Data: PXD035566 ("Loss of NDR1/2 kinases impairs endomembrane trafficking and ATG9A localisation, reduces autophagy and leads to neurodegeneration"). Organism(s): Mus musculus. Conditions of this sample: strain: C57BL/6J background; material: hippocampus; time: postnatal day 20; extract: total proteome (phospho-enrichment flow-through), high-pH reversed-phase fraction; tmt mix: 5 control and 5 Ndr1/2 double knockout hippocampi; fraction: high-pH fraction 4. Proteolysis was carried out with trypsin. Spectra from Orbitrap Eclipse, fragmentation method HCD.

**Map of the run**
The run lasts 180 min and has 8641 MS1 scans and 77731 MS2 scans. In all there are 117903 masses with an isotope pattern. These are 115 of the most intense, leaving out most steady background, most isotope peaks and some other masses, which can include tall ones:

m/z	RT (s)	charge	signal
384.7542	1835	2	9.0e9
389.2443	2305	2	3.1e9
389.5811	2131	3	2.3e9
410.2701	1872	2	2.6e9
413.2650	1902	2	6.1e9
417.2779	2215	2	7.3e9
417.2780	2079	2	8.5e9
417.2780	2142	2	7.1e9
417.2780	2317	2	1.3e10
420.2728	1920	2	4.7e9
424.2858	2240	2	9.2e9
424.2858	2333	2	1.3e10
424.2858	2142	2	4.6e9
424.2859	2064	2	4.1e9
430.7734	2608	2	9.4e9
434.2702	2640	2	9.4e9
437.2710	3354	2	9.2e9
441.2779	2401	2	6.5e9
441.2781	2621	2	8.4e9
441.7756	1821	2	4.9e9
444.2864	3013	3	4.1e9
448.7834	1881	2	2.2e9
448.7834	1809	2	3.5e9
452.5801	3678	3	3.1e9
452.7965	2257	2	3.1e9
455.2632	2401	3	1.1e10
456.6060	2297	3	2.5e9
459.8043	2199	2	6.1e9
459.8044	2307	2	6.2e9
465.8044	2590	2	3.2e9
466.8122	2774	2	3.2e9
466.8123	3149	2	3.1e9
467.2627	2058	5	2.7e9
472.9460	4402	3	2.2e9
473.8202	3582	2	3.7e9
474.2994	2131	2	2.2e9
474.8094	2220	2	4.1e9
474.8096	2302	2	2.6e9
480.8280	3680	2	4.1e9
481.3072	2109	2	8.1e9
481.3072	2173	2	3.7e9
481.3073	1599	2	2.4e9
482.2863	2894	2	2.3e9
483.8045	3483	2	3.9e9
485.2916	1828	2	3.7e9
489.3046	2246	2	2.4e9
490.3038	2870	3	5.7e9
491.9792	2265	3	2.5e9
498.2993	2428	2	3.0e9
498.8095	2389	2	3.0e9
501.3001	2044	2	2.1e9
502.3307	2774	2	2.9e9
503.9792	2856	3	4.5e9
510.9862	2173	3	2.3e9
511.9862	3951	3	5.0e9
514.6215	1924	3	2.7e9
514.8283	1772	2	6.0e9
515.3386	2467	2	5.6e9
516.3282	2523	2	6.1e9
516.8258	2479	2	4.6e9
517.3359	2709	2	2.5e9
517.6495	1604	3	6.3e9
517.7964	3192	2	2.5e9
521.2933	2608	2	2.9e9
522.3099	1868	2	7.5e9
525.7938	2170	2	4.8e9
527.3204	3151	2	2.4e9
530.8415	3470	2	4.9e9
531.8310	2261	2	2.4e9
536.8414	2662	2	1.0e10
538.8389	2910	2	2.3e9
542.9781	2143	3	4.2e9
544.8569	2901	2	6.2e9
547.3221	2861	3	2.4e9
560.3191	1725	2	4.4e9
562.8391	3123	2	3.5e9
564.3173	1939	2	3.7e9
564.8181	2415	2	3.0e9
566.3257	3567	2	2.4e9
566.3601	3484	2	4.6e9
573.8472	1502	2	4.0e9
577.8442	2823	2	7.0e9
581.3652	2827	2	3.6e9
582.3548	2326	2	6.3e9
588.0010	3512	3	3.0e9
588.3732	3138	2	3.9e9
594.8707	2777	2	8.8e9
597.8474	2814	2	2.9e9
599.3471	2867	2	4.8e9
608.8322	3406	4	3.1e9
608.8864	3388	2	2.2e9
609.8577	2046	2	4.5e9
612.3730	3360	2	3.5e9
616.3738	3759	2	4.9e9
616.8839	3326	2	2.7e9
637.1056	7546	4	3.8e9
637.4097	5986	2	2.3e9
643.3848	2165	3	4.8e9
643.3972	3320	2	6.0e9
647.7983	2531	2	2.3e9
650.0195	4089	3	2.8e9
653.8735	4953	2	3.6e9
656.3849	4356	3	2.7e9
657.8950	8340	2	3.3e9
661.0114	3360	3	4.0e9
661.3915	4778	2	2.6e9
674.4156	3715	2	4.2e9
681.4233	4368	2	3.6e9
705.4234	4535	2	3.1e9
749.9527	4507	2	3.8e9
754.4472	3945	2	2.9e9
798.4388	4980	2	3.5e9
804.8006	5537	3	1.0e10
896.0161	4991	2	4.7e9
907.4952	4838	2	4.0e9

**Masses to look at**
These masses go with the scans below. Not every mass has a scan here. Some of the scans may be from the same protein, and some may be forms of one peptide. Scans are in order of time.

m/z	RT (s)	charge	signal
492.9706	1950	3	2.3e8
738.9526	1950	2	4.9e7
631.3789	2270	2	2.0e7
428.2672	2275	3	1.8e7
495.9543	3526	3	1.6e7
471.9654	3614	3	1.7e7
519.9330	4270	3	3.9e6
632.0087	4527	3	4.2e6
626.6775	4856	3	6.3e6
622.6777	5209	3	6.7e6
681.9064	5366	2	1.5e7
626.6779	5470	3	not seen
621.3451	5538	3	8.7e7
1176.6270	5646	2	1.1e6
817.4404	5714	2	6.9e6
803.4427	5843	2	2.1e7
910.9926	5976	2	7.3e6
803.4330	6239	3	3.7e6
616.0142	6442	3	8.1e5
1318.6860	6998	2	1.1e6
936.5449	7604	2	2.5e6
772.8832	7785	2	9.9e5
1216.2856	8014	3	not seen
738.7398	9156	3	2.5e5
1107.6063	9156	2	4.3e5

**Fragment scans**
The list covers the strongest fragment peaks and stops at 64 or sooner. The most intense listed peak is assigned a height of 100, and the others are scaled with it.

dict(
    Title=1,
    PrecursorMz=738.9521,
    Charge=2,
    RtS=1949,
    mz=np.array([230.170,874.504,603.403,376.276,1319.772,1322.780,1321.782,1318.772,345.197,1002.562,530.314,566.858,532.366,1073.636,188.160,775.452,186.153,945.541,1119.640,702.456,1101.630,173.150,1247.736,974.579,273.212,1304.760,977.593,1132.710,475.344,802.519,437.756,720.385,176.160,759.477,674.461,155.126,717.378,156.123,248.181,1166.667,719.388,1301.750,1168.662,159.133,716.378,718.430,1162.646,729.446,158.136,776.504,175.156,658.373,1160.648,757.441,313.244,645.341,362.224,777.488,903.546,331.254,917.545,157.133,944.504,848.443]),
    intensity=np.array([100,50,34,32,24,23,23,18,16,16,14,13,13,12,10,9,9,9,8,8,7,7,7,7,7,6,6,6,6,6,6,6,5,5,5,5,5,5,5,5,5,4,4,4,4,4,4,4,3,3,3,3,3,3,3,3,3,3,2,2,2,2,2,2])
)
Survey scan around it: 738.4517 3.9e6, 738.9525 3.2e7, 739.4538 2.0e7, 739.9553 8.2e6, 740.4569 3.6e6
Marked peaks: 230.17 = intact tag; 345.20 = b1; 376.28 = y1; 437.76 = b4^2; 475.34 = y2; 530.31 = int. K(tmt)GD; 532.37 = y3; 566.86 = y7^2; 603.40 = y4; 674.46 = a2; 702.46 = b2; 718.43 = y5; 757.44 = y6-H2O; 759.48 = b3; 775.45 = y6; 874.50 = b4; 917.55 = a5; 945.54 = b5; 1002.56 = b6; 1073.64 = a7; 1101.63 = b7; 1132.71 = y7
Peptide call: (tmt)-DK(tmt)GDAGVK(tmt)
Reliability: 99%
From: D-beta-hydroxybutyrate dehydrogenase, mitochondrial (Bdh1, Q80XN0)

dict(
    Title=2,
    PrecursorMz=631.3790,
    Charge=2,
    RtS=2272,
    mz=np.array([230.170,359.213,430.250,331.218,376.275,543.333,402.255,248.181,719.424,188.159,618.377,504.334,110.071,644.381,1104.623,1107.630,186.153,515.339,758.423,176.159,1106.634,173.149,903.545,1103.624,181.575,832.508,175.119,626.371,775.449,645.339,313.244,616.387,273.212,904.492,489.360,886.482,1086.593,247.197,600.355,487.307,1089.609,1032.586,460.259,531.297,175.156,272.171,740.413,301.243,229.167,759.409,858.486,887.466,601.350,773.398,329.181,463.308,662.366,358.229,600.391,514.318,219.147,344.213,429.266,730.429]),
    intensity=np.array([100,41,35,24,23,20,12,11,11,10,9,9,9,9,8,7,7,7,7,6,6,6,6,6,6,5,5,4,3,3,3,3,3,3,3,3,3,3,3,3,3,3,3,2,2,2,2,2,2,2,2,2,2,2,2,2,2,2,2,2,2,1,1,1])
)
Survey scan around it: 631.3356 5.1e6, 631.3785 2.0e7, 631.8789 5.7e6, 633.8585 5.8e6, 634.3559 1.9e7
Marked peaks: 230.17 = intact tag; 329.18 = int. LTN; 331.22 = a1; 359.21 = b1; 376.28 = y1; 402.26 = a2; 430.25 = b2; 487.31 = y2-NH3; 504.33 = y2; 515.34 = a3; 543.33 = b3; 601.35 = y3-NH3; 616.39 = a4; 618.38 = y3; 626.37 = b4-H2O; 644.38 = b4; 719.42 = y4; 730.43 = a5; 740.41 = b5-H2O; 758.42 = b5; 832.51 = y5; 858.49 = a6; 886.48 = b6; 903.55 = y6
Peptide call: (tmt)-EALTNQK(tmt)
Reliability: 99%
From: MAP/microtubule affinity-regulating kinase 4 (Mark4, Q8CIP4)

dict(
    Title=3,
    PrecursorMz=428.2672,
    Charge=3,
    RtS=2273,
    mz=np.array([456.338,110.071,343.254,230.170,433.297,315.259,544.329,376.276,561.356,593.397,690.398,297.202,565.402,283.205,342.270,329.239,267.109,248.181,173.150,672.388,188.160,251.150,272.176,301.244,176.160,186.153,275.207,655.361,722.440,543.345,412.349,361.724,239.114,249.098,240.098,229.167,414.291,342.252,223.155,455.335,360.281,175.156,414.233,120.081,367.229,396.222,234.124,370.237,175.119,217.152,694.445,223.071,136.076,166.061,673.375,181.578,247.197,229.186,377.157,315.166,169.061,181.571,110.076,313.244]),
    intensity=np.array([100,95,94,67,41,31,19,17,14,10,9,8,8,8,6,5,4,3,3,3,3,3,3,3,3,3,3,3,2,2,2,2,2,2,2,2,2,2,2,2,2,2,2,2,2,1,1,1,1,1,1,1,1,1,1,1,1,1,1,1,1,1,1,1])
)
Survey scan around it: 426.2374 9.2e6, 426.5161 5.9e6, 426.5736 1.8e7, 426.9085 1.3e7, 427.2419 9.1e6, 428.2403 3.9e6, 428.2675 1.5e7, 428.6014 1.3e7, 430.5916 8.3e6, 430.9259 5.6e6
Marked peaks: 110.07 = immonium H; 217.15 = y2^2; 223.16 = int. LH-CO; 230.17 = intact tag; 239.11 = int. HE-CO; 249.10 = int. HE-H2O; 251.15 = int. LH; 267.11 = int. HE; 297.20 = b3^2; 315.26 = a1; 343.25 = b1; 361.72 = b4^2; 376.28 = y1; 414.23 = y5^2; 433.30 = y2; 456.34 = b2; 543.35 = y3-H2O; 544.33 = y3-NH3; 561.36 = y3; 565.40 = a3; 593.40 = b3; 672.39 = y4-H2O; 673.38 = y4-NH3; 690.40 = y4; 694.45 = a4; 722.44 = b4
Peptide call: (tmt)-LLHEQGK(tmt)
Reliability: 99%
From: NACHT and WD repeat domain-containing protein 2 (Nwd2, Q6P5U7)

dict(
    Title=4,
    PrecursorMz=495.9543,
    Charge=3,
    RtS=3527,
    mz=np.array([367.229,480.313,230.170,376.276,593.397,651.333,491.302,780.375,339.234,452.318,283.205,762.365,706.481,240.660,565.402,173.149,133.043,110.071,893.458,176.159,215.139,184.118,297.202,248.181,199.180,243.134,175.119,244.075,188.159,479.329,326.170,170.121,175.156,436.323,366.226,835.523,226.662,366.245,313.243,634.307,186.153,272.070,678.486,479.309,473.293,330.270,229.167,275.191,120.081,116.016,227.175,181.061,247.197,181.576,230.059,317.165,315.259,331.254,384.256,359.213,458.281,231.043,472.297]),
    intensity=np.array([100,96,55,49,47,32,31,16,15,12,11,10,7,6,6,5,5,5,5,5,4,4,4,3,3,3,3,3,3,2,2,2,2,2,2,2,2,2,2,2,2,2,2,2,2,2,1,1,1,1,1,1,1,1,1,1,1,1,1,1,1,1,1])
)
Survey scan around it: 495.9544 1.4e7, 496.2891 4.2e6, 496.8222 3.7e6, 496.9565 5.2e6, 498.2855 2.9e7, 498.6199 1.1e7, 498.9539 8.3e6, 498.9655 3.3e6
Marked peaks: 110.07 = immonium H; 133.04 = immonium C(cam); 184.12 = b1^2; 199.18 = int. LL-CO; 215.14 = int. LE-CO; 227.18 = int. LL; 230.17 = intact tag; 240.66 = b2^2; 243.13 = int. LE; 297.20 = b3^2; 317.17 = y3-H2O^2; 326.17 = y3^2; 339.23 = a1; 367.23 = b1; 376.28 = y1; 452.32 = a2; 473.29 = y2-H2O; 480.31 = b2; 491.30 = y2; 565.40 = a3; 593.40 = b3; 634.31 = y3-NH3; 651.33 = y3; 678.49 = a4; 706.48 = b4; 762.37 = y4-H2O; 780.38 = y4; 835.52 = b5; 893.46 = y5
Peptide call: (tmt)-HLLLEC(cam)DK(tmt)
Reliability: 99%
From: NACHT and WD repeat domain-containing protein 2 (Nwd2, Q6P5U7)

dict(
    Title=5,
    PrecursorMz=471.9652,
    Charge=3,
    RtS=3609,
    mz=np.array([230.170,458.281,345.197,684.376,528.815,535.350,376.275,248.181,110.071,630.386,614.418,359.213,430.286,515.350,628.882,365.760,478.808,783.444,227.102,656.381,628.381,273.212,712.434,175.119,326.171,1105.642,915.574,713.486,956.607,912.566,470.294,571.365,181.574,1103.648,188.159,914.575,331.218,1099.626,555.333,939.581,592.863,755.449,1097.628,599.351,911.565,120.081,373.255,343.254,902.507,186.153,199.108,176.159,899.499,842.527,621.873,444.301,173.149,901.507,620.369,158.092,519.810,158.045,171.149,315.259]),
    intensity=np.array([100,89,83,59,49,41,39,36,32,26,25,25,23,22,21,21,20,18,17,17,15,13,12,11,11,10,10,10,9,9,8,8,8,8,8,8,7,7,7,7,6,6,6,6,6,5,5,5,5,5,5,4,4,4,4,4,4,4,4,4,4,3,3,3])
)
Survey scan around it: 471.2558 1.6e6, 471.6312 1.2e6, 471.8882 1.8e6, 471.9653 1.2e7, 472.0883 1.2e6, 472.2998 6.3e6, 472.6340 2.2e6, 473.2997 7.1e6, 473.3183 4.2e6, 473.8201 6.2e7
Marked peaks: 199.11 = int. PE-CO; 227.10 = int. PE; 230.17 = intact tag; 326.17 = int. PEV; 345.20 = b1; 365.76 = y4^2; 376.28 = y1; 430.29 = y5^2; 458.28 = b2; 470.29 = y6-NH3^2; 478.81 = y6^2; 515.35 = y2-NH3; 519.81 = b7^2; 535.35 = y7^2; 555.33 = b3; 614.42 = y3-NH3; 656.38 = a4; 684.38 = b4; 713.49 = y4-NH3; 755.45 = a5; 783.44 = b5; 842.53 = y5-NH3; 939.58 = y6-NH3; 956.61 = y6
Peptide call: (tmt)-DLPEVVRK(tmt)
Reliability: 99%
From: D-beta-hydroxybutyrate dehydrogenase, mitochondrial (Bdh1, Q80XN0)

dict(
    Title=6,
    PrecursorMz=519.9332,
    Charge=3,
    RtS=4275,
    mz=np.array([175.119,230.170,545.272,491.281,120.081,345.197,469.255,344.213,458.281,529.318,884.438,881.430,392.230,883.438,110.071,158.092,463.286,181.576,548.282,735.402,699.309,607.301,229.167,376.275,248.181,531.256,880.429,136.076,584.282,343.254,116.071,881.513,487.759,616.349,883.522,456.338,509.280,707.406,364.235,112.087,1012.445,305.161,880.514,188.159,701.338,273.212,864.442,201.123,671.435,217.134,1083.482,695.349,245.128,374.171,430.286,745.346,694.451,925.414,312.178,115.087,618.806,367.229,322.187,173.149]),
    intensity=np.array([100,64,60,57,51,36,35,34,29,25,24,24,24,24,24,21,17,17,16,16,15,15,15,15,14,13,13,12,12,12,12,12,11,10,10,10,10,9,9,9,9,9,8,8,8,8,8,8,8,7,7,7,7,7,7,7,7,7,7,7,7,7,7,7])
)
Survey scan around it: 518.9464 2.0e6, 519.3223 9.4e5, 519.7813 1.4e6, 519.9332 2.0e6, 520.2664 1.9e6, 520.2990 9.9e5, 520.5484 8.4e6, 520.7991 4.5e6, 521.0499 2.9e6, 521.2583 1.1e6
Marked peaks: 112.09 = immonium R-NH3; 120.08 = immonium F; 158.09 = y1-NH3; 175.12 = y1; 230.17 = intact tag; 305.16 = y2-NH3; 322.19 = y2; 345.20 = b1; 430.29 = a2; 458.28 = b2; 469.26 = y3; 487.76 = b7^2; 529.32 = b3; 545.27 = b8^2; 584.28 = y4; 607.30 = y10^2; 616.35 = b4; 618.81 = b9^2; 699.31 = y5; 925.41 = y7-NH3; 1012.45 = y8-NH3; 1083.48 = y9-NH3
Peptide call: (tmt)-DLASSRDDFFR
Reliability: 99%
From: Protein FAM171A2 (Fam171a2, A2A699)

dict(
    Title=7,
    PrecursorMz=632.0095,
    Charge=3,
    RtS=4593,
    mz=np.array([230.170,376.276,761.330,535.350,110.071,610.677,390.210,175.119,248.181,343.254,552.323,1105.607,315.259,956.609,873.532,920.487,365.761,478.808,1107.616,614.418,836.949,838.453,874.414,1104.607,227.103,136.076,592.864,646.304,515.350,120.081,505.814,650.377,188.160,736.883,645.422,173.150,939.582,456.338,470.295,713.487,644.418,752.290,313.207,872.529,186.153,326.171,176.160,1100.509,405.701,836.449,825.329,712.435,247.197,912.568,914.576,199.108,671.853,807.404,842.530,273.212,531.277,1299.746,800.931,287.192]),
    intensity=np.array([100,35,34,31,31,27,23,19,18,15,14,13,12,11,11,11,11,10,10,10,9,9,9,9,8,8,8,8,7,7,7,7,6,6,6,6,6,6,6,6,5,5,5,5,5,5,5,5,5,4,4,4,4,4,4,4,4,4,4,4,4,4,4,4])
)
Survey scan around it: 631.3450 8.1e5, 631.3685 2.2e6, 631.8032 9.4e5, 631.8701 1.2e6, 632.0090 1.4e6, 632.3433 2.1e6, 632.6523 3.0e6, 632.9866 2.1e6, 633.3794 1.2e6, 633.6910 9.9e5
Against scan 5, the neutral mass is about 480.13 Da heavier. Shared peaks include that scan's y1, y4^2, y6, y6^2 and y7^2. Moved by the same mass: that scan's b1 to 825.33 (b4 here).
Marked peaks: 230.17 = intact tag; 326.17 = int. DLP; 365.76 = y4^2; 376.28 = y1; 470.30 = y6-NH3^2; 478.81 = y6^2; 515.35 = y2-NH3; 531.28 = b2-CH4SO; 535.35 = y7^2; 592.86 = y8^2; 610.68 = precursor-CH4SO^3; 614.42 = y3-NH3; 646.30 = b3-CH4SO; 650.38 = y9^2; 713.49 = y4-NH3; 761.33 = b4-CH4SO; 825.33 = b4; 842.53 = y5-NH3; 874.41 = b5-CH4SO; 939.58 = y6-NH3; 956.61 = y6; 1100.51 = b7-CH4SO; 1299.75 = y9
Peptide call: (tmt)-M(ox)W(diox)DDLPEVVRK(tmt)
Reliability: 90%
From: D-beta-hydroxybutyrate dehydrogenase, mitochondrial (Bdh1, Q80XN0)

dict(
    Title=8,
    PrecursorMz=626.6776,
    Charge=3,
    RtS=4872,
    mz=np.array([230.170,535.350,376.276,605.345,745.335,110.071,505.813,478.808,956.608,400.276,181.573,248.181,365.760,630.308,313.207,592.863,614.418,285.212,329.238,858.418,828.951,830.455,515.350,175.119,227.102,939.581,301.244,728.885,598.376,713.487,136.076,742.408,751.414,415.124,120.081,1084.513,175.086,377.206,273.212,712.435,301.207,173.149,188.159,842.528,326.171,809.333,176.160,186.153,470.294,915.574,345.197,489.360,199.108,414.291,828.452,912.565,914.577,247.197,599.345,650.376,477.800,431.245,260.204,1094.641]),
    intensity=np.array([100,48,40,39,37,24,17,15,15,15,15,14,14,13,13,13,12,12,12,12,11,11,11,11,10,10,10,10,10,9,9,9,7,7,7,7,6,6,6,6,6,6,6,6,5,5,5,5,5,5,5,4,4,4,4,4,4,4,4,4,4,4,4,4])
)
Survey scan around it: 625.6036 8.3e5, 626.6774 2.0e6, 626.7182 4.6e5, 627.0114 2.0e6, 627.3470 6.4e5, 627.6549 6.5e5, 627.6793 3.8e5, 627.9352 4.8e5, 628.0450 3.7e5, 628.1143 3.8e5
Relative to scan 7, this peptide measures about 16.00 Da lighter. Recurring here: scan 7's y1, y4^2, y6, y6^2, y7^2, y8^2 and y9^2. Shifted by that mass: scan 7's b4 to 809.33.
Marked peaks: 230.17 = intact tag; 326.17 = int. DLP; 365.76 = y4^2; 376.28 = y1; 377.21 = b1; 470.29 = y6-NH3^2; 478.81 = y6^2; 515.35 = y2-NH3; 535.35 = y7^2; 592.86 = y8^2; 605.35 = precursor-CH4SO^3; 614.42 = y3-NH3; 630.31 = b3-CH4SO; 650.38 = y9^2; 713.49 = y4-NH3; 742.41 = y10-H2O^2; 745.34 = b4-CH4SO; 751.41 = y10^2; 809.33 = b4; 842.53 = y5-NH3; 858.42 = b5-CH4SO; 939.58 = y6-NH3; 956.61 = y6; 1084.51 = b7-CH4SO
Peptide call: (tmt)-M(ox)W(ox)DDLPEVVRK(tmt)
Reliability: 90%
From: D-beta-hydroxybutyrate dehydrogenase, mitochondrial (Bdh1, Q80XN0)

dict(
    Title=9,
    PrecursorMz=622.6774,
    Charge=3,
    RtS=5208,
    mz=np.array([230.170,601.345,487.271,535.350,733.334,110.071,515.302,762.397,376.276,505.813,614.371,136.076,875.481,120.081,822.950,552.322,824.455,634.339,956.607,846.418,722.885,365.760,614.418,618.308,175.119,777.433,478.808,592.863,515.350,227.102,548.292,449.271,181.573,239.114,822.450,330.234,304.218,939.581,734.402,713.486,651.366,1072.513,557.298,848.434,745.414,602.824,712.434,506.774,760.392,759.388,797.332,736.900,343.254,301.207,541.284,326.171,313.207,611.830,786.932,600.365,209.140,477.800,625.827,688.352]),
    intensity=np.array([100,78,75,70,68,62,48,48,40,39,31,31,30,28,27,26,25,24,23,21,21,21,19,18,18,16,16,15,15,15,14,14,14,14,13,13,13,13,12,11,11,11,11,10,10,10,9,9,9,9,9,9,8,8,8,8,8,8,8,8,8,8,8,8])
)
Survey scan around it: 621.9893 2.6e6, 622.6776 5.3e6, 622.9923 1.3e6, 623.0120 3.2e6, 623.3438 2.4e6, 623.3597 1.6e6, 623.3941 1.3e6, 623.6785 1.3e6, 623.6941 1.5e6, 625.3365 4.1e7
Compared with scan 8, the neutral mass is about 12.00 Da lighter. The peaks in common include that scan's y1, y4^2, y6, y6^2, y7^2 and y8^2. Moved by the same mass, divided by the ion's charge: that scan's b4 to 797.33, y10^2 to 745.41.
Marked peaks: 230.17 = intact tag; 365.76 = y4^2; 376.28 = y1; 478.81 = y6^2; 515.35 = y2-NH3; 535.35 = y7^2; 592.86 = y8^2; 601.35 = precursor-CH4SO^3; 614.42 = y3-NH3; 618.31 = b3-CH4SO; 713.49 = y4-NH3; 733.33 = b4-CH4SO; 736.90 = y10-NH3^2; 745.41 = y10^2; 797.33 = b4; 846.42 = b5-CH4SO; 939.58 = y6-NH3; 956.61 = y6; 1072.51 = b7-CH4SO
Peptide call: (tmt)-M(ox)W(kyn)DDLPEVVRK(tmt)
Reliability: 85%
From: D-beta-hydroxybutyrate dehydrogenase, mitochondrial (Bdh1, Q80XN0)

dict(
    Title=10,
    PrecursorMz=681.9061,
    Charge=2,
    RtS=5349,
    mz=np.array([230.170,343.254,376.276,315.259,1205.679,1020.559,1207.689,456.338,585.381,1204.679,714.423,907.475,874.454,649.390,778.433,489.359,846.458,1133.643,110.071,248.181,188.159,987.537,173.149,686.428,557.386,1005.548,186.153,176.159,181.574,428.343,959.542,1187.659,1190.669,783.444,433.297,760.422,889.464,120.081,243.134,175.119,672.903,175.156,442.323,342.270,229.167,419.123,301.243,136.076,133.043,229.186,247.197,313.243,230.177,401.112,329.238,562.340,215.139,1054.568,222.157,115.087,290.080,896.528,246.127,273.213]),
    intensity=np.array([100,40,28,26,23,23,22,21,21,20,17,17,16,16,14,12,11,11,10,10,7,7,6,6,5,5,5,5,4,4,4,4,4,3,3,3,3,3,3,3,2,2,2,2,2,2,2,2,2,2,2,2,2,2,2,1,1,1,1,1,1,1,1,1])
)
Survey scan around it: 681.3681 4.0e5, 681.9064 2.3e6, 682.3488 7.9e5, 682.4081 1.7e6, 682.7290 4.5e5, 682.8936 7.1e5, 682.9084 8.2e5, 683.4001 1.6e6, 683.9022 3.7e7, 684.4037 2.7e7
Marked peaks: 133.04 = immonium C(cam); 215.14 = int. LE-CO; 230.17 = intact tag; 243.13 = int. LE; 290.08 = int. EC(cam); 315.26 = a1; 343.25 = b1; 376.28 = y1; 401.11 = int. EEC(cam)-H2O; 419.12 = int. EEC(cam); 428.34 = a2; 456.34 = b2; 489.36 = y2; 557.39 = a3; 585.38 = b3; 649.39 = y3; 672.90 = precursor-H2O^2; 686.43 = a4; 714.42 = b4; 760.42 = y4-H2O; 778.43 = y4; 846.46 = a5; 874.45 = b5; 889.46 = y5-H2O; 907.48 = y5; 959.54 = a6; 987.54 = b6; 1020.56 = y6
Peptide call: (tmt)-LLEEC(cam)LK(tmt)
Reliability: 99%
From: NACHT and WD repeat domain-containing protein 2 (Nwd2, Q6P5U7)

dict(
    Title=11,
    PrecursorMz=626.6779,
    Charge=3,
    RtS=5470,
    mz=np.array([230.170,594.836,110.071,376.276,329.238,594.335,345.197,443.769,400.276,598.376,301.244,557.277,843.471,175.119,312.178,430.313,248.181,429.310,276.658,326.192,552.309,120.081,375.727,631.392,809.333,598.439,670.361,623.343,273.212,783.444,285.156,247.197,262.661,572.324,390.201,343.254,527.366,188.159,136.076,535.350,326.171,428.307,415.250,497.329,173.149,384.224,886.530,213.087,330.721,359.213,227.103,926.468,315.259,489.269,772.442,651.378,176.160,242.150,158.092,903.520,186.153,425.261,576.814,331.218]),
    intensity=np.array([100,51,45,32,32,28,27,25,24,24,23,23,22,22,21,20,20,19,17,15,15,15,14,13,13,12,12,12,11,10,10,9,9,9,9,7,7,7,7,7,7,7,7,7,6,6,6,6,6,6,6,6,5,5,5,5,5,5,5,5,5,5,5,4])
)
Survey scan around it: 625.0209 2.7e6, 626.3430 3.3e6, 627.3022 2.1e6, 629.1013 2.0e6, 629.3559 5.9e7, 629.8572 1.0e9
Marked peaks: nothing assigned
Peptide call: unknown

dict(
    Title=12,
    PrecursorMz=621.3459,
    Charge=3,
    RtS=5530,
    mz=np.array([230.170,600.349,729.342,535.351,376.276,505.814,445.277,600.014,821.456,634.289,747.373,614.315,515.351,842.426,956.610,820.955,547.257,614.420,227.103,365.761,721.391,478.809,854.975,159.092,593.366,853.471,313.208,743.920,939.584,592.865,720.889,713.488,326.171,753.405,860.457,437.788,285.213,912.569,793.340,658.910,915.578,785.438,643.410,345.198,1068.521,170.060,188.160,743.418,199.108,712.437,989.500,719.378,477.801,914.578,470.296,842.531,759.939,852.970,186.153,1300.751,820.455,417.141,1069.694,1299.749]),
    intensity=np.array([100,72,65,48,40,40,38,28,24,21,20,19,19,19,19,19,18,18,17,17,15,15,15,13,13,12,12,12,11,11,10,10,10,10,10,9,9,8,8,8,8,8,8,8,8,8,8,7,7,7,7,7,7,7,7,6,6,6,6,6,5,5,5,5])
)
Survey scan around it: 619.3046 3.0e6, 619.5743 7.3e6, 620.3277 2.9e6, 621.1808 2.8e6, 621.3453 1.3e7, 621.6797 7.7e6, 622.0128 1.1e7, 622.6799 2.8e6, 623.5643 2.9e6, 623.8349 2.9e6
Relative to scan 8, this peptide measures about 16.00 Da lighter. Recurring here: scan 8's y1, y4^2, y6, y6^2, y7^2 and y8^2. Moved by the same mass, divided by the ion's charge: scan 8's b4 to 793.34, y10^2 to 743.42.
Marked peaks: 159.09 = immonium W; 230.17 = intact tag; 326.17 = int. DLP; 365.76 = y4^2; 376.28 = y1; 417.14 = int. WDD; 470.30 = y6-NH3^2; 478.81 = y6^2; 515.35 = y2-NH3; 535.35 = y7^2; 592.87 = y8^2; 593.37 = y8^2+i; 600.01 = precursor-CH4SO^3; 614.32 = b3-CH4SO; 614.42 = y3-NH3; 713.49 = y4-NH3; 729.34 = b4-CH4SO; 743.42 = y10^2; 743.92 = y10^2+i; 793.34 = b4; 842.43 = b5-CH4SO; 842.53 = y5-NH3; 939.58 = y6-NH3; 956.61 = y6; 1068.52 = b7-CH4SO; 1069.69 = y7; 1299.75 = y9; 1300.75 = y9+i
Peptide call: (tmt)-M(ox)WDDLPEVVRK(tmt)
Reliability: 99%
From: D-beta-hydroxybutyrate dehydrogenase, mitochondrial (Bdh1, Q80XN0)
Probably mixed in: (tmt)-DSDSILETLQRK(tmt)/3 at m/z 621.69, with 547.26 = b3; 634.29 = b4; 747.37 = b5; 860.46 = b6; 989.50 = b7

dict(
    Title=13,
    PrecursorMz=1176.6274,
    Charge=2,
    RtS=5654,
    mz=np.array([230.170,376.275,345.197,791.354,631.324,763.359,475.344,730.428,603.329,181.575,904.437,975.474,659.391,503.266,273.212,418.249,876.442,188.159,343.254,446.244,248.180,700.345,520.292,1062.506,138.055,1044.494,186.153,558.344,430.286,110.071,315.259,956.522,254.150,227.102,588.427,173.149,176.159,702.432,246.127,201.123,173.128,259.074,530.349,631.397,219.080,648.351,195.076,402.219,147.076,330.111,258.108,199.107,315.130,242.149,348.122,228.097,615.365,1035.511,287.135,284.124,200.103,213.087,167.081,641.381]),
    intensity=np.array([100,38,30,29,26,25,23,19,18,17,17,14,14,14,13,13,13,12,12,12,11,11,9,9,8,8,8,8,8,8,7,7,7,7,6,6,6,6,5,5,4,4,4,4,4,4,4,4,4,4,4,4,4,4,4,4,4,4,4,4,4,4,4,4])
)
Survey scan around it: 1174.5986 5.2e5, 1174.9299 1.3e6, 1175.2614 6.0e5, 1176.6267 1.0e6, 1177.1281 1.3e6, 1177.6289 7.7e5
Marked peaks: 230.17 = intact tag; 287.14 = int. TGQ; 345.20 = b1; 376.28 = y1; 418.25 = a2; 446.24 = b2; 475.34 = y2; 503.27 = b3; 588.43 = y3; 603.33 = a4; 631.32 = b4; 763.36 = a5; 791.35 = b5; 876.44 = a6; 904.44 = b6; 975.47 = b7; 1044.49 = b8-H2O; 1062.51 = b8
Peptide call: (tmt)-DTGQC(cam)LASLQESSGTIVK(tmt)
Reliability: 99%
From: NACHT and WD repeat domain-containing protein 2 (Nwd2, Q6P5U7)

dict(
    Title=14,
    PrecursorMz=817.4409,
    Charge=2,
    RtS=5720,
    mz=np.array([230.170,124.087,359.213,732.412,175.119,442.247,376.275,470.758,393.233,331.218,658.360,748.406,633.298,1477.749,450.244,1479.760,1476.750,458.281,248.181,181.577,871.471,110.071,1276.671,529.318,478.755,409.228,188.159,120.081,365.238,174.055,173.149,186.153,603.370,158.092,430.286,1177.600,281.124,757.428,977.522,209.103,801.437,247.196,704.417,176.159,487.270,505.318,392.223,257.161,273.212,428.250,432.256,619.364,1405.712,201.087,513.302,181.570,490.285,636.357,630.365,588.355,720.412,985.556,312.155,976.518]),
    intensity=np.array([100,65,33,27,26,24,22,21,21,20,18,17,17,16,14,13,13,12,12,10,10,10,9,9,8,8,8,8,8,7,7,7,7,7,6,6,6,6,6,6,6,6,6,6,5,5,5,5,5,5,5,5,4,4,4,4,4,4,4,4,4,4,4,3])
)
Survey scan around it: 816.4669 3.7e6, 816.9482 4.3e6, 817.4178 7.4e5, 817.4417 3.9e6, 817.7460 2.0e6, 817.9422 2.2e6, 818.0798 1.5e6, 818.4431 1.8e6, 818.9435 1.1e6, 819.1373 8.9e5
Marked peaks: 158.09 = y1-NH3; 175.12 = y1; 230.17 = intact tag; 257.16 = y2-NH3; 331.22 = a1; 359.21 = b1; 430.29 = a2; 432.26 = y4; 458.28 = b2; 529.32 = b3; 630.37 = a4; 633.30 = y5-NH3; 658.36 = b4; 757.43 = b5; 871.47 = b6; 976.52 = y8
Peptide call: (tmt)-EVAEVNLW(diox)GTVR
Reliability: 90%
From: D-beta-hydroxybutyrate dehydrogenase, mitochondrial (Bdh1, Q80XN0)

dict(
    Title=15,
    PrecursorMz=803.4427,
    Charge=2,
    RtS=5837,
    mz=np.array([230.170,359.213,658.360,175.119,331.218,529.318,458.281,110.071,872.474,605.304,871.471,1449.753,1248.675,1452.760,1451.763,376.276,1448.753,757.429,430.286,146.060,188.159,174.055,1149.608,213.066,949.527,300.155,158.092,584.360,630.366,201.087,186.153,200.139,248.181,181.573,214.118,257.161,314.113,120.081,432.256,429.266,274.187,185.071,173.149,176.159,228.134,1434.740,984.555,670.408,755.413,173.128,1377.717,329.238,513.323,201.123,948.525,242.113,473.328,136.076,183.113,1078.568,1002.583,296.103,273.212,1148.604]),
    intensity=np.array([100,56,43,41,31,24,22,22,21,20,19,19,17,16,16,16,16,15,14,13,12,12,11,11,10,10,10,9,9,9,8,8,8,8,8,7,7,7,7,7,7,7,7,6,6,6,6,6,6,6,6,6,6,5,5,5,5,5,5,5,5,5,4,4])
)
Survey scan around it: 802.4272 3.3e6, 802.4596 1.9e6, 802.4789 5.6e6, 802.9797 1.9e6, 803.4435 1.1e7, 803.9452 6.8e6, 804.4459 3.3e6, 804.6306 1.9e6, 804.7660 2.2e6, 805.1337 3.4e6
Compared with scan 14, this peptide measures about 28.00 Da lighter. Recurring here: scan 14's b1, b2, b3, b4, b5, b6, y1 and y4. Moved by the same mass: scan 14's y8 to 948.53.
Marked peaks: 158.09 = y1-NH3; 175.12 = y1; 230.17 = intact tag; 257.16 = y2-NH3; 274.19 = y2; 300.16 = int. VAE; 331.22 = a1; 359.21 = b1; 430.29 = a2; 432.26 = y4; 458.28 = b2; 529.32 = b3; 605.30 = y5-NH3; 630.37 = a4; 658.36 = b4; 757.43 = b5; 871.47 = b6; 948.53 = y8; 984.56 = b7; 1148.60 = y10
Peptide call: (tmt)-EVAEVNLW(kyn)GTVR
Reliability: 90%
From: D-beta-hydroxybutyrate dehydrogenase, mitochondrial (Bdh1, Q80XN0)

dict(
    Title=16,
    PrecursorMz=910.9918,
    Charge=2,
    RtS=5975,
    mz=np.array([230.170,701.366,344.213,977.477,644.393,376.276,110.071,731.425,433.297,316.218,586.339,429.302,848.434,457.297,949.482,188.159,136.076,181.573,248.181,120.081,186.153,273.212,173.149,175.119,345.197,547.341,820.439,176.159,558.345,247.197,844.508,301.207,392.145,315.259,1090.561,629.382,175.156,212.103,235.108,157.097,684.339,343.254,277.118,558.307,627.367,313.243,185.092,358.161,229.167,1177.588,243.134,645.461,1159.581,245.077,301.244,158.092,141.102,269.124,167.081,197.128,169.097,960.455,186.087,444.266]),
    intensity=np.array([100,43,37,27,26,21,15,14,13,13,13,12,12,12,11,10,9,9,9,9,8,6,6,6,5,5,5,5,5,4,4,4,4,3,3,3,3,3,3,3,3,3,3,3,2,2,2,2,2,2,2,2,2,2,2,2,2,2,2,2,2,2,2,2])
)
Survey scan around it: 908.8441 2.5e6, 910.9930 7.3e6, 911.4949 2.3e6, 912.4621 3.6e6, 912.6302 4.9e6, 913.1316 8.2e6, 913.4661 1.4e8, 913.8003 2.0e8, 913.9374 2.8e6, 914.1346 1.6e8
Marked peaks: 120.08 = immonium F; 157.10 = int. SP-CO; 167.08 = int. SP-H2O; 185.09 = int. SP; 212.10 = int. PN; 230.17 = intact tag; 243.13 = int. LE; 245.08 = int. ED; 269.12 = int. PNG; 277.12 = int. FE; 316.22 = a1; 344.21 = b1; 358.16 = int. LED; 376.28 = y1; 392.15 = int. EDF; 429.30 = a2; 433.30 = y2; 457.30 = b2; 547.34 = y3; 558.35 = a3; 586.34 = b3; 627.37 = y4-NH3; 644.39 = y4; 684.34 = b4-NH3; 701.37 = b4; 731.43 = y5; 820.44 = a5; 844.51 = y6; 848.43 = b5; 949.48 = a6; 960.46 = b6-NH3; 977.48 = b6; 1090.56 = b7; 1159.58 = b8-H2O; 1177.59 = b8
Peptide call: (tmt)-NLEDFEISPNGK(tmt)
Reliability: 99%
From: NACHT and WD repeat domain-containing protein 2 (Nwd2, Q6P5U7)

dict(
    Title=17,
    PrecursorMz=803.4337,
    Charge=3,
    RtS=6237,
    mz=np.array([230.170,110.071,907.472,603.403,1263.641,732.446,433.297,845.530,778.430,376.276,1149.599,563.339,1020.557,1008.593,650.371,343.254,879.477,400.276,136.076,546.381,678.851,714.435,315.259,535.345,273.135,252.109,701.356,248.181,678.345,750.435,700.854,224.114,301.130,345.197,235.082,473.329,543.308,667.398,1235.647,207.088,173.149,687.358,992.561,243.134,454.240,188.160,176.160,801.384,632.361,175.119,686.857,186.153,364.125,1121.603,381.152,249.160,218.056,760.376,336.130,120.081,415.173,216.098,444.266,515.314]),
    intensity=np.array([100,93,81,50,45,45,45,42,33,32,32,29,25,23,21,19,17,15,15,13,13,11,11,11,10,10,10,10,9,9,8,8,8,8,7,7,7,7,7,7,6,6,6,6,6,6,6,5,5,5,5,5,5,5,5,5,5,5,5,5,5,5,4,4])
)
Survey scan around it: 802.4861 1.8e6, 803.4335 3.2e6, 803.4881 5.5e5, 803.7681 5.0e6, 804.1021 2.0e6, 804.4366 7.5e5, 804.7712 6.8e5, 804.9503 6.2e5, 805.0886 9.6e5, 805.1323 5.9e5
Marked peaks: 110.07 = immonium H; 136.08 = immonium Y; 216.10 = int. SQ; 224.11 = int. NH-CO; 230.17 = intact tag; 243.13 = int. EI; 252.11 = int. NH; 273.14 = int. HY-CO; 301.13 = int. HY; 315.26 = a1; 343.25 = b1; 376.28 = y1; 381.15 = int. ENH; 400.28 = b2; 415.17 = int. NHY; 433.30 = y2; 535.35 = a3; 546.38 = y3; 563.34 = b3; 603.40 = y4; 632.36 = b4-H2O; 650.37 = b4; 700.85 = b10^2; 701.36 = b10^2+i; 714.44 = y5-H2O; 732.45 = y5; 750.44 = a5; 778.43 = b5; 845.53 = y6; 879.48 = a6; 907.47 = b6; 992.56 = a7; 1008.59 = y7; 1020.56 = b7; 1121.60 = a8; 1149.60 = b8; 1235.65 = a9; 1263.64 = b9
Peptide call: (tmt)-LGYSQEIENHYIEGLGK(tmt)
Reliability: 99%
From: NACHT and WD repeat domain-containing protein 2 (Nwd2, Q6P5U7)

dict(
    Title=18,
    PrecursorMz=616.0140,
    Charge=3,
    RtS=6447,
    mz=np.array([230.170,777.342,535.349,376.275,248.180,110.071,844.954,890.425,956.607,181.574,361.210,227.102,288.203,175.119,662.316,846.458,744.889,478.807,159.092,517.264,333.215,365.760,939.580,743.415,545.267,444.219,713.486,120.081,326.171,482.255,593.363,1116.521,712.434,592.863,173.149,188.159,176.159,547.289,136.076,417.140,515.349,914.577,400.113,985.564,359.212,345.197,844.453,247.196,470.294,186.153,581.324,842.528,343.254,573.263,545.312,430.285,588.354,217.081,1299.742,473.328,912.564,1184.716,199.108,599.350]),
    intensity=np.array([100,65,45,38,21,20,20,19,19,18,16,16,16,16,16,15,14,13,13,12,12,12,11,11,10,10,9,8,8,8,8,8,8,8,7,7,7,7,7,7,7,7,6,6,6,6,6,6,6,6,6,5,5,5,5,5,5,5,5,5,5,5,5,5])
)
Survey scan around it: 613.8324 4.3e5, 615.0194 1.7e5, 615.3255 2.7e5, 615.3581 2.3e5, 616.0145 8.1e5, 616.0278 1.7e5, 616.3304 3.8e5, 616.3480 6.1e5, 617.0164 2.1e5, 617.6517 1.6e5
Compared with scan 12, the neutral mass is about 16.00 Da lighter. Recurring here: that scan's y1, y4^2, y6, y6^2, y7^2, y8^2, y9 and y10^2. Moved by the same mass: scan 12's b4 to 777.34.
Marked peaks: 159.09 = immonium W; 199.11 = int. PE-CO; 227.10 = int. PE; 230.17 = intact tag; 326.17 = int. DLP; 333.22 = a1; 361.21 = b1; 365.76 = y4^2; 376.28 = y1; 417.14 = int. WDD; 430.29 = y5^2; 470.29 = y6-NH3^2; 478.81 = y6^2; 515.35 = y2-NH3; 535.35 = y7^2; 547.29 = b2; 592.86 = y8^2; 593.36 = y8^2+i; 662.32 = b3; 713.49 = y4-NH3; 743.42 = y10^2; 777.34 = b4; 842.53 = y5-NH3; 890.43 = b5; 939.58 = y6-NH3; 956.61 = y6; 1116.52 = b7; 1184.72 = y8; 1299.74 = y9
Peptide call: (tmt)-MWDDLPEVVRK(tmt)
Reliability: 99%
From: D-beta-hydroxybutyrate dehydrogenase, mitochondrial (Bdh1, Q80XN0)

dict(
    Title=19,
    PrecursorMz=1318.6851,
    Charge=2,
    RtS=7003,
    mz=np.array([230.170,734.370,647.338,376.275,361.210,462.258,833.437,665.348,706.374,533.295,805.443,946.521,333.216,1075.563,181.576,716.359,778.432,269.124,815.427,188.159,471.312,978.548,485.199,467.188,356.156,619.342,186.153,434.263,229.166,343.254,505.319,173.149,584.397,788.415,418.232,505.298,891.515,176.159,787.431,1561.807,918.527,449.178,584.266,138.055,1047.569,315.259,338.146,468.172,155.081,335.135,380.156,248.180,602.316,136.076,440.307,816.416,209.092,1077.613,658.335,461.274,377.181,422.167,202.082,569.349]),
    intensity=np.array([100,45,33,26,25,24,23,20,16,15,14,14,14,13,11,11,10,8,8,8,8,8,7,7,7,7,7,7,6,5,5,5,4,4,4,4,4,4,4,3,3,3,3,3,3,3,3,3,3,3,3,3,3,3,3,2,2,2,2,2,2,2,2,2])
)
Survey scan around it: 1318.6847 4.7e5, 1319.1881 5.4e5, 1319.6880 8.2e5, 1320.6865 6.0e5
Marked peaks: 155.08 = int. PG; 202.08 = int. NS; 230.17 = intact tag; 269.12 = int. PGN; 333.22 = a1; 356.16 = int. PGNS; 361.21 = b1; 376.28 = y1; 434.26 = a2; 462.26 = b2; 485.20 = int. PGNSE; 505.30 = a3; 505.32 = y2; 533.30 = b3; 584.27 = int. PGNSEV; 619.34 = a4; 647.34 = b4; 665.35 = y3; 706.37 = a5; 716.36 = b5-H2O; 734.37 = b5; 778.43 = y4; 805.44 = a6; 815.43 = b6-H2O; 816.42 = b6-NH3; 833.44 = b6; 891.52 = y5; 918.53 = a7; 946.52 = b7; 978.55 = y6; 1047.57 = a8; 1075.56 = b8; 1077.61 = y7; 1561.81 = y12
Peptide call: (tmt)-MTANSVLEPGNSEVSLIC(cam)EK(tmt)
Reliability: 99%
From: RNA-binding protein Ro60 (RO60, O08848)

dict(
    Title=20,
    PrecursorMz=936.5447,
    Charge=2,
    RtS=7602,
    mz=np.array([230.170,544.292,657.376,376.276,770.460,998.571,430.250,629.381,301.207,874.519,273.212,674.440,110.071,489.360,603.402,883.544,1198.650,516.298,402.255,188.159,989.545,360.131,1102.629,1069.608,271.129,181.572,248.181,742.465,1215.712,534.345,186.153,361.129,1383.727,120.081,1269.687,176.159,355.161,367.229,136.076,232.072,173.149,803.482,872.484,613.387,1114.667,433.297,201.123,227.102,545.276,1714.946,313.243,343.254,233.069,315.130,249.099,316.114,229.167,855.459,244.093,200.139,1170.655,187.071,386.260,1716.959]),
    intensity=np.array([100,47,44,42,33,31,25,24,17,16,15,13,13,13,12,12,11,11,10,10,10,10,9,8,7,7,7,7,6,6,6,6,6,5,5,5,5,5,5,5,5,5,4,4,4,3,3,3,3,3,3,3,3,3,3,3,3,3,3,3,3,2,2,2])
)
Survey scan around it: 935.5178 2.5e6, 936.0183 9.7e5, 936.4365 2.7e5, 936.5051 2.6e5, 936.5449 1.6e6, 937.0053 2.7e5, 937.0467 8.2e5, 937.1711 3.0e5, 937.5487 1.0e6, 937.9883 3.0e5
Marked peaks: 187.07 = int. DA; 230.17 = intact tag; 244.09 = int. EN; 273.21 = a1; 301.21 = b1; 315.13 = int. EAN; 316.11 = int. DAE; 376.28 = y1; 402.26 = a2; 430.25 = b2; 489.36 = y2; 516.30 = a3; 544.29 = b3; 603.40 = y3; 629.38 = a4; 657.38 = b4; 674.44 = y4; 742.47 = a5; 770.46 = b5; 803.48 = y5; 874.52 = y6; 883.54 = b6; 989.55 = y7; 998.57 = b7; 1069.61 = b8; 1102.63 = y8; 1170.66 = a9; 1198.65 = b9; 1215.71 = y9; 1269.69 = b10; 1383.73 = b11
Peptide call: (tmt)-AENLLLDAEANIK(tmt)
Reliability: 99%
From: MAP/microtubule affinity-regulating kinase 4 (Mark4, Q8CIP4)

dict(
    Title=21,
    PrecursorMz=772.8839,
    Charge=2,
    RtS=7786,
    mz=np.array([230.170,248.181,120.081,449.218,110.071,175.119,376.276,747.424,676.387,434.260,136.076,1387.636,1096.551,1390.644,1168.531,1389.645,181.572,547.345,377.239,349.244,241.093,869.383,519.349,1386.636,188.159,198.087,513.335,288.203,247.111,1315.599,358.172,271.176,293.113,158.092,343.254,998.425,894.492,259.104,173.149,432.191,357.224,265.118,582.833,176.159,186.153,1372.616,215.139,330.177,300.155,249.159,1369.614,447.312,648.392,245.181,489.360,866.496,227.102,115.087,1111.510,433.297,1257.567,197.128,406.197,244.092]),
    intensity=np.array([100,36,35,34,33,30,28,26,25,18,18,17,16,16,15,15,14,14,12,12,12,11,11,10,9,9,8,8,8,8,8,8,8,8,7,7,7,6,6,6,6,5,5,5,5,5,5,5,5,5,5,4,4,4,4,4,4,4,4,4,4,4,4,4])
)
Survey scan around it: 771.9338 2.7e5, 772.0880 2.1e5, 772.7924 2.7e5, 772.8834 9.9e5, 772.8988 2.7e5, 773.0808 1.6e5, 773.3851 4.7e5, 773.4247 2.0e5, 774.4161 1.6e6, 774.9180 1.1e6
Marked peaks: nothing assigned
Peptide call: no reliable match

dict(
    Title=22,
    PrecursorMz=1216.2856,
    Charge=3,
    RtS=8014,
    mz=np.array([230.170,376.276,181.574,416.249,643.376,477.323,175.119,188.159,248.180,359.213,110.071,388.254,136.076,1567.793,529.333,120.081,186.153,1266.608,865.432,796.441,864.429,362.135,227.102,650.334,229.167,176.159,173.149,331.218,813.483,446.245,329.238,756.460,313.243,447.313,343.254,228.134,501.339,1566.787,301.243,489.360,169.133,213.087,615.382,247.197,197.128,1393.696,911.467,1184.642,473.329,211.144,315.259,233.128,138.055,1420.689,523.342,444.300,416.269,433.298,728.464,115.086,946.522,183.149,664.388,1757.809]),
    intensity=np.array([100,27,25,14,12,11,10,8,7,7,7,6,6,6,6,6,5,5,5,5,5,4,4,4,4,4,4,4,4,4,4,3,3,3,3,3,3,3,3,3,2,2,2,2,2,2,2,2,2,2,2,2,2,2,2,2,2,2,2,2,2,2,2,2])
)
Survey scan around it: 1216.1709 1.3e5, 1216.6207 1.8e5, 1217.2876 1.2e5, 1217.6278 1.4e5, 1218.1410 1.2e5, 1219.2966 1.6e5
Marked peaks: 120.08 = immonium F; 136.08 = immonium Y; 230.17 = intact tag; 376.28 = y1; 388.25 = a1; 416.25 = b1; 477.32 = y2; 501.34 = a2; 529.33 = b2; 615.38 = a3; 643.38 = b3; 728.46 = a4; 756.46 = b4; 796.44 = y5; 813.48 = b5; 911.47 = y6; 1266.61 = y9; 1420.69 = b10
Peptide call: (tmt)-WINIGYEGEELK(tmt)PYTEPEEDFGDTK(tmt)
Reliability: 90%
From: MAP/microtubule affinity-regulating kinase 4 (Mark4, Q8CIP4)

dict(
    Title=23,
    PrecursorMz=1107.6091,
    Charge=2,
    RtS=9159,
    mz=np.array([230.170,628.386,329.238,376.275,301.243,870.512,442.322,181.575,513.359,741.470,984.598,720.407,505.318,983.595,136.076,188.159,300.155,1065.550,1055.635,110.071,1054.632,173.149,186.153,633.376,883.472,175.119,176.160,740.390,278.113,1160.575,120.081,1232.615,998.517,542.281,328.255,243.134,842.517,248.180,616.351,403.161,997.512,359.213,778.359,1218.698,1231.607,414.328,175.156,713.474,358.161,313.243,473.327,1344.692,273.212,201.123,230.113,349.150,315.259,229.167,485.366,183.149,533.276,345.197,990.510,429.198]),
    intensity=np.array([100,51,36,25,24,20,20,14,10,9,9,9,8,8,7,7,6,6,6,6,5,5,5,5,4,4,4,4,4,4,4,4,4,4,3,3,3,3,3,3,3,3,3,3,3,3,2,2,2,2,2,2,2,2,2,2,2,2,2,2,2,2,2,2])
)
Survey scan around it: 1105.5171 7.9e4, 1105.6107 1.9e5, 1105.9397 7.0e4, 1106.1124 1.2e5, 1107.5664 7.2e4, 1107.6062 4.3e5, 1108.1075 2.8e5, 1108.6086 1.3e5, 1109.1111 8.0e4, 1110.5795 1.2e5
Marked peaks: 136.08 = immonium Y; 230.17 = intact tag; 243.13 = int. IE; 278.11 = int. YN; 300.16 = int. LAD; 301.24 = a1; 329.24 = b1; 349.15 = int. AYN; 358.16 = int. DIE; 376.28 = y1; 414.33 = a2; 429.20 = int. ADIE; 442.32 = b2; 485.37 = a3; 505.32 = y2; 513.36 = b3; 616.35 = y3-NH3; 628.39 = b4; 633.38 = y3; 713.47 = a5; 720.41 = y4; 741.47 = b5; 842.52 = a6; 870.51 = b6; 883.47 = y5; 983.60 = b7; 984.60 = b7+i; 997.51 = y6; 1054.63 = b8; 1055.64 = b8+i; 1160.58 = y7; 1231.61 = y8; 1232.62 = y8+i; 1344.69 = y9
Peptide call: (tmt)-VLADIELAYNYSQEK(tmt)
Reliability: 99%
From: NACHT and WD repeat domain-containing protein 2 (Nwd2, Q6P5U7)

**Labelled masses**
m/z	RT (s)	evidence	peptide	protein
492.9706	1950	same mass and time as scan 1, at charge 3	(tmt)-DK(tmt)GDAGVK(tmt)	Bdh1
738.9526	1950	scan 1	(tmt)-DK(tmt)GDAGVK(tmt)	Bdh1
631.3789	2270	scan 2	(tmt)-EALTNQK(tmt)	Mark4
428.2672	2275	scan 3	(tmt)-LLHEQGK(tmt)	Nwd2
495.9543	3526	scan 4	(tmt)-HLLLEC(cam)DK(tmt)	Nwd2
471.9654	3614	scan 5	(tmt)-DLPEVVRK(tmt)	Bdh1
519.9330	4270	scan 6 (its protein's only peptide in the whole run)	(tmt)-DLASSRDDFFR	Fam171a2 (rests on one peptide)
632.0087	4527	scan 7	(tmt)-M(ox)W(diox)DDLPEVVRK(tmt)	Bdh1
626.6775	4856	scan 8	(tmt)-M(ox)W(ox)DDLPEVVRK(tmt)	Bdh1
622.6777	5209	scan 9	(tmt)-M(ox)W(kyn)DDLPEVVRK(tmt)	Bdh1
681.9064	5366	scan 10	(tmt)-LLEEC(cam)LK(tmt)	Nwd2
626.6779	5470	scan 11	not assigned	-
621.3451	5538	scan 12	(tmt)-M(ox)WDDLPEVVRK(tmt)	Bdh1
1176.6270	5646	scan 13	(tmt)-DTGQC(cam)LASLQESSGTIVK(tmt)	Nwd2
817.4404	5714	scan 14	(tmt)-EVAEVNLW(diox)GTVR	Bdh1
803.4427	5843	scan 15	(tmt)-EVAEVNLW(kyn)GTVR	Bdh1
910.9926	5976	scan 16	(tmt)-NLEDFEISPNGK(tmt)	Nwd2
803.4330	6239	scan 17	(tmt)-LGYSQEIENHYIEGLGK(tmt)	Nwd2
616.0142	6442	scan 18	(tmt)-MWDDLPEVVRK(tmt)	Bdh1
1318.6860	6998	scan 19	(tmt)-MTANSVLEPGNSEVSLIC(cam)EK(tmt)	RO60
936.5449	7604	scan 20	(tmt)-AENLLLDAEANIK(tmt)	Mark4
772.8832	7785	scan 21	not assigned	-
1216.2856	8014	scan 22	(tmt)-WINIGYEGEELK(tmt)PYTEPEEDFGDTK(tmt)	Mark4
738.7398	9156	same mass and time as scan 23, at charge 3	(tmt)-VLADIELAYNYSQEK(tmt)	Nwd2
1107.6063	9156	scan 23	(tmt)-VLADIELAYNYSQEK(tmt)	Nwd2

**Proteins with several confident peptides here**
- Scans 1, 5, 7, 8, 9, 12, 14, 15 and 18: 4 peptides of D-beta-hydroxybutyrate dehydrogenase, mitochondrial (Bdh1, Q80XN0). These scans cover residues 90-97, 163-174 and 260-270 of its 343 residues.
- Scans 2, 20 and 22: 3 peptides of MAP/microtubule affinity-regulating kinase 4 (Mark4, Q8CIP4). These scans cover residues 184-196, 309-333 and 350-356 of its 752 residues.
- Scans 3, 4, 10, 13, 16, 17 and 23: 7 peptides of NACHT and WD repeat domain-containing protein 2 (Nwd2, Q6P5U7). These scans cover residues 105-111, 217-223, 328-344, 873-887, 930-937, 1262-1279 and 1526-1537 of its 1742 residues.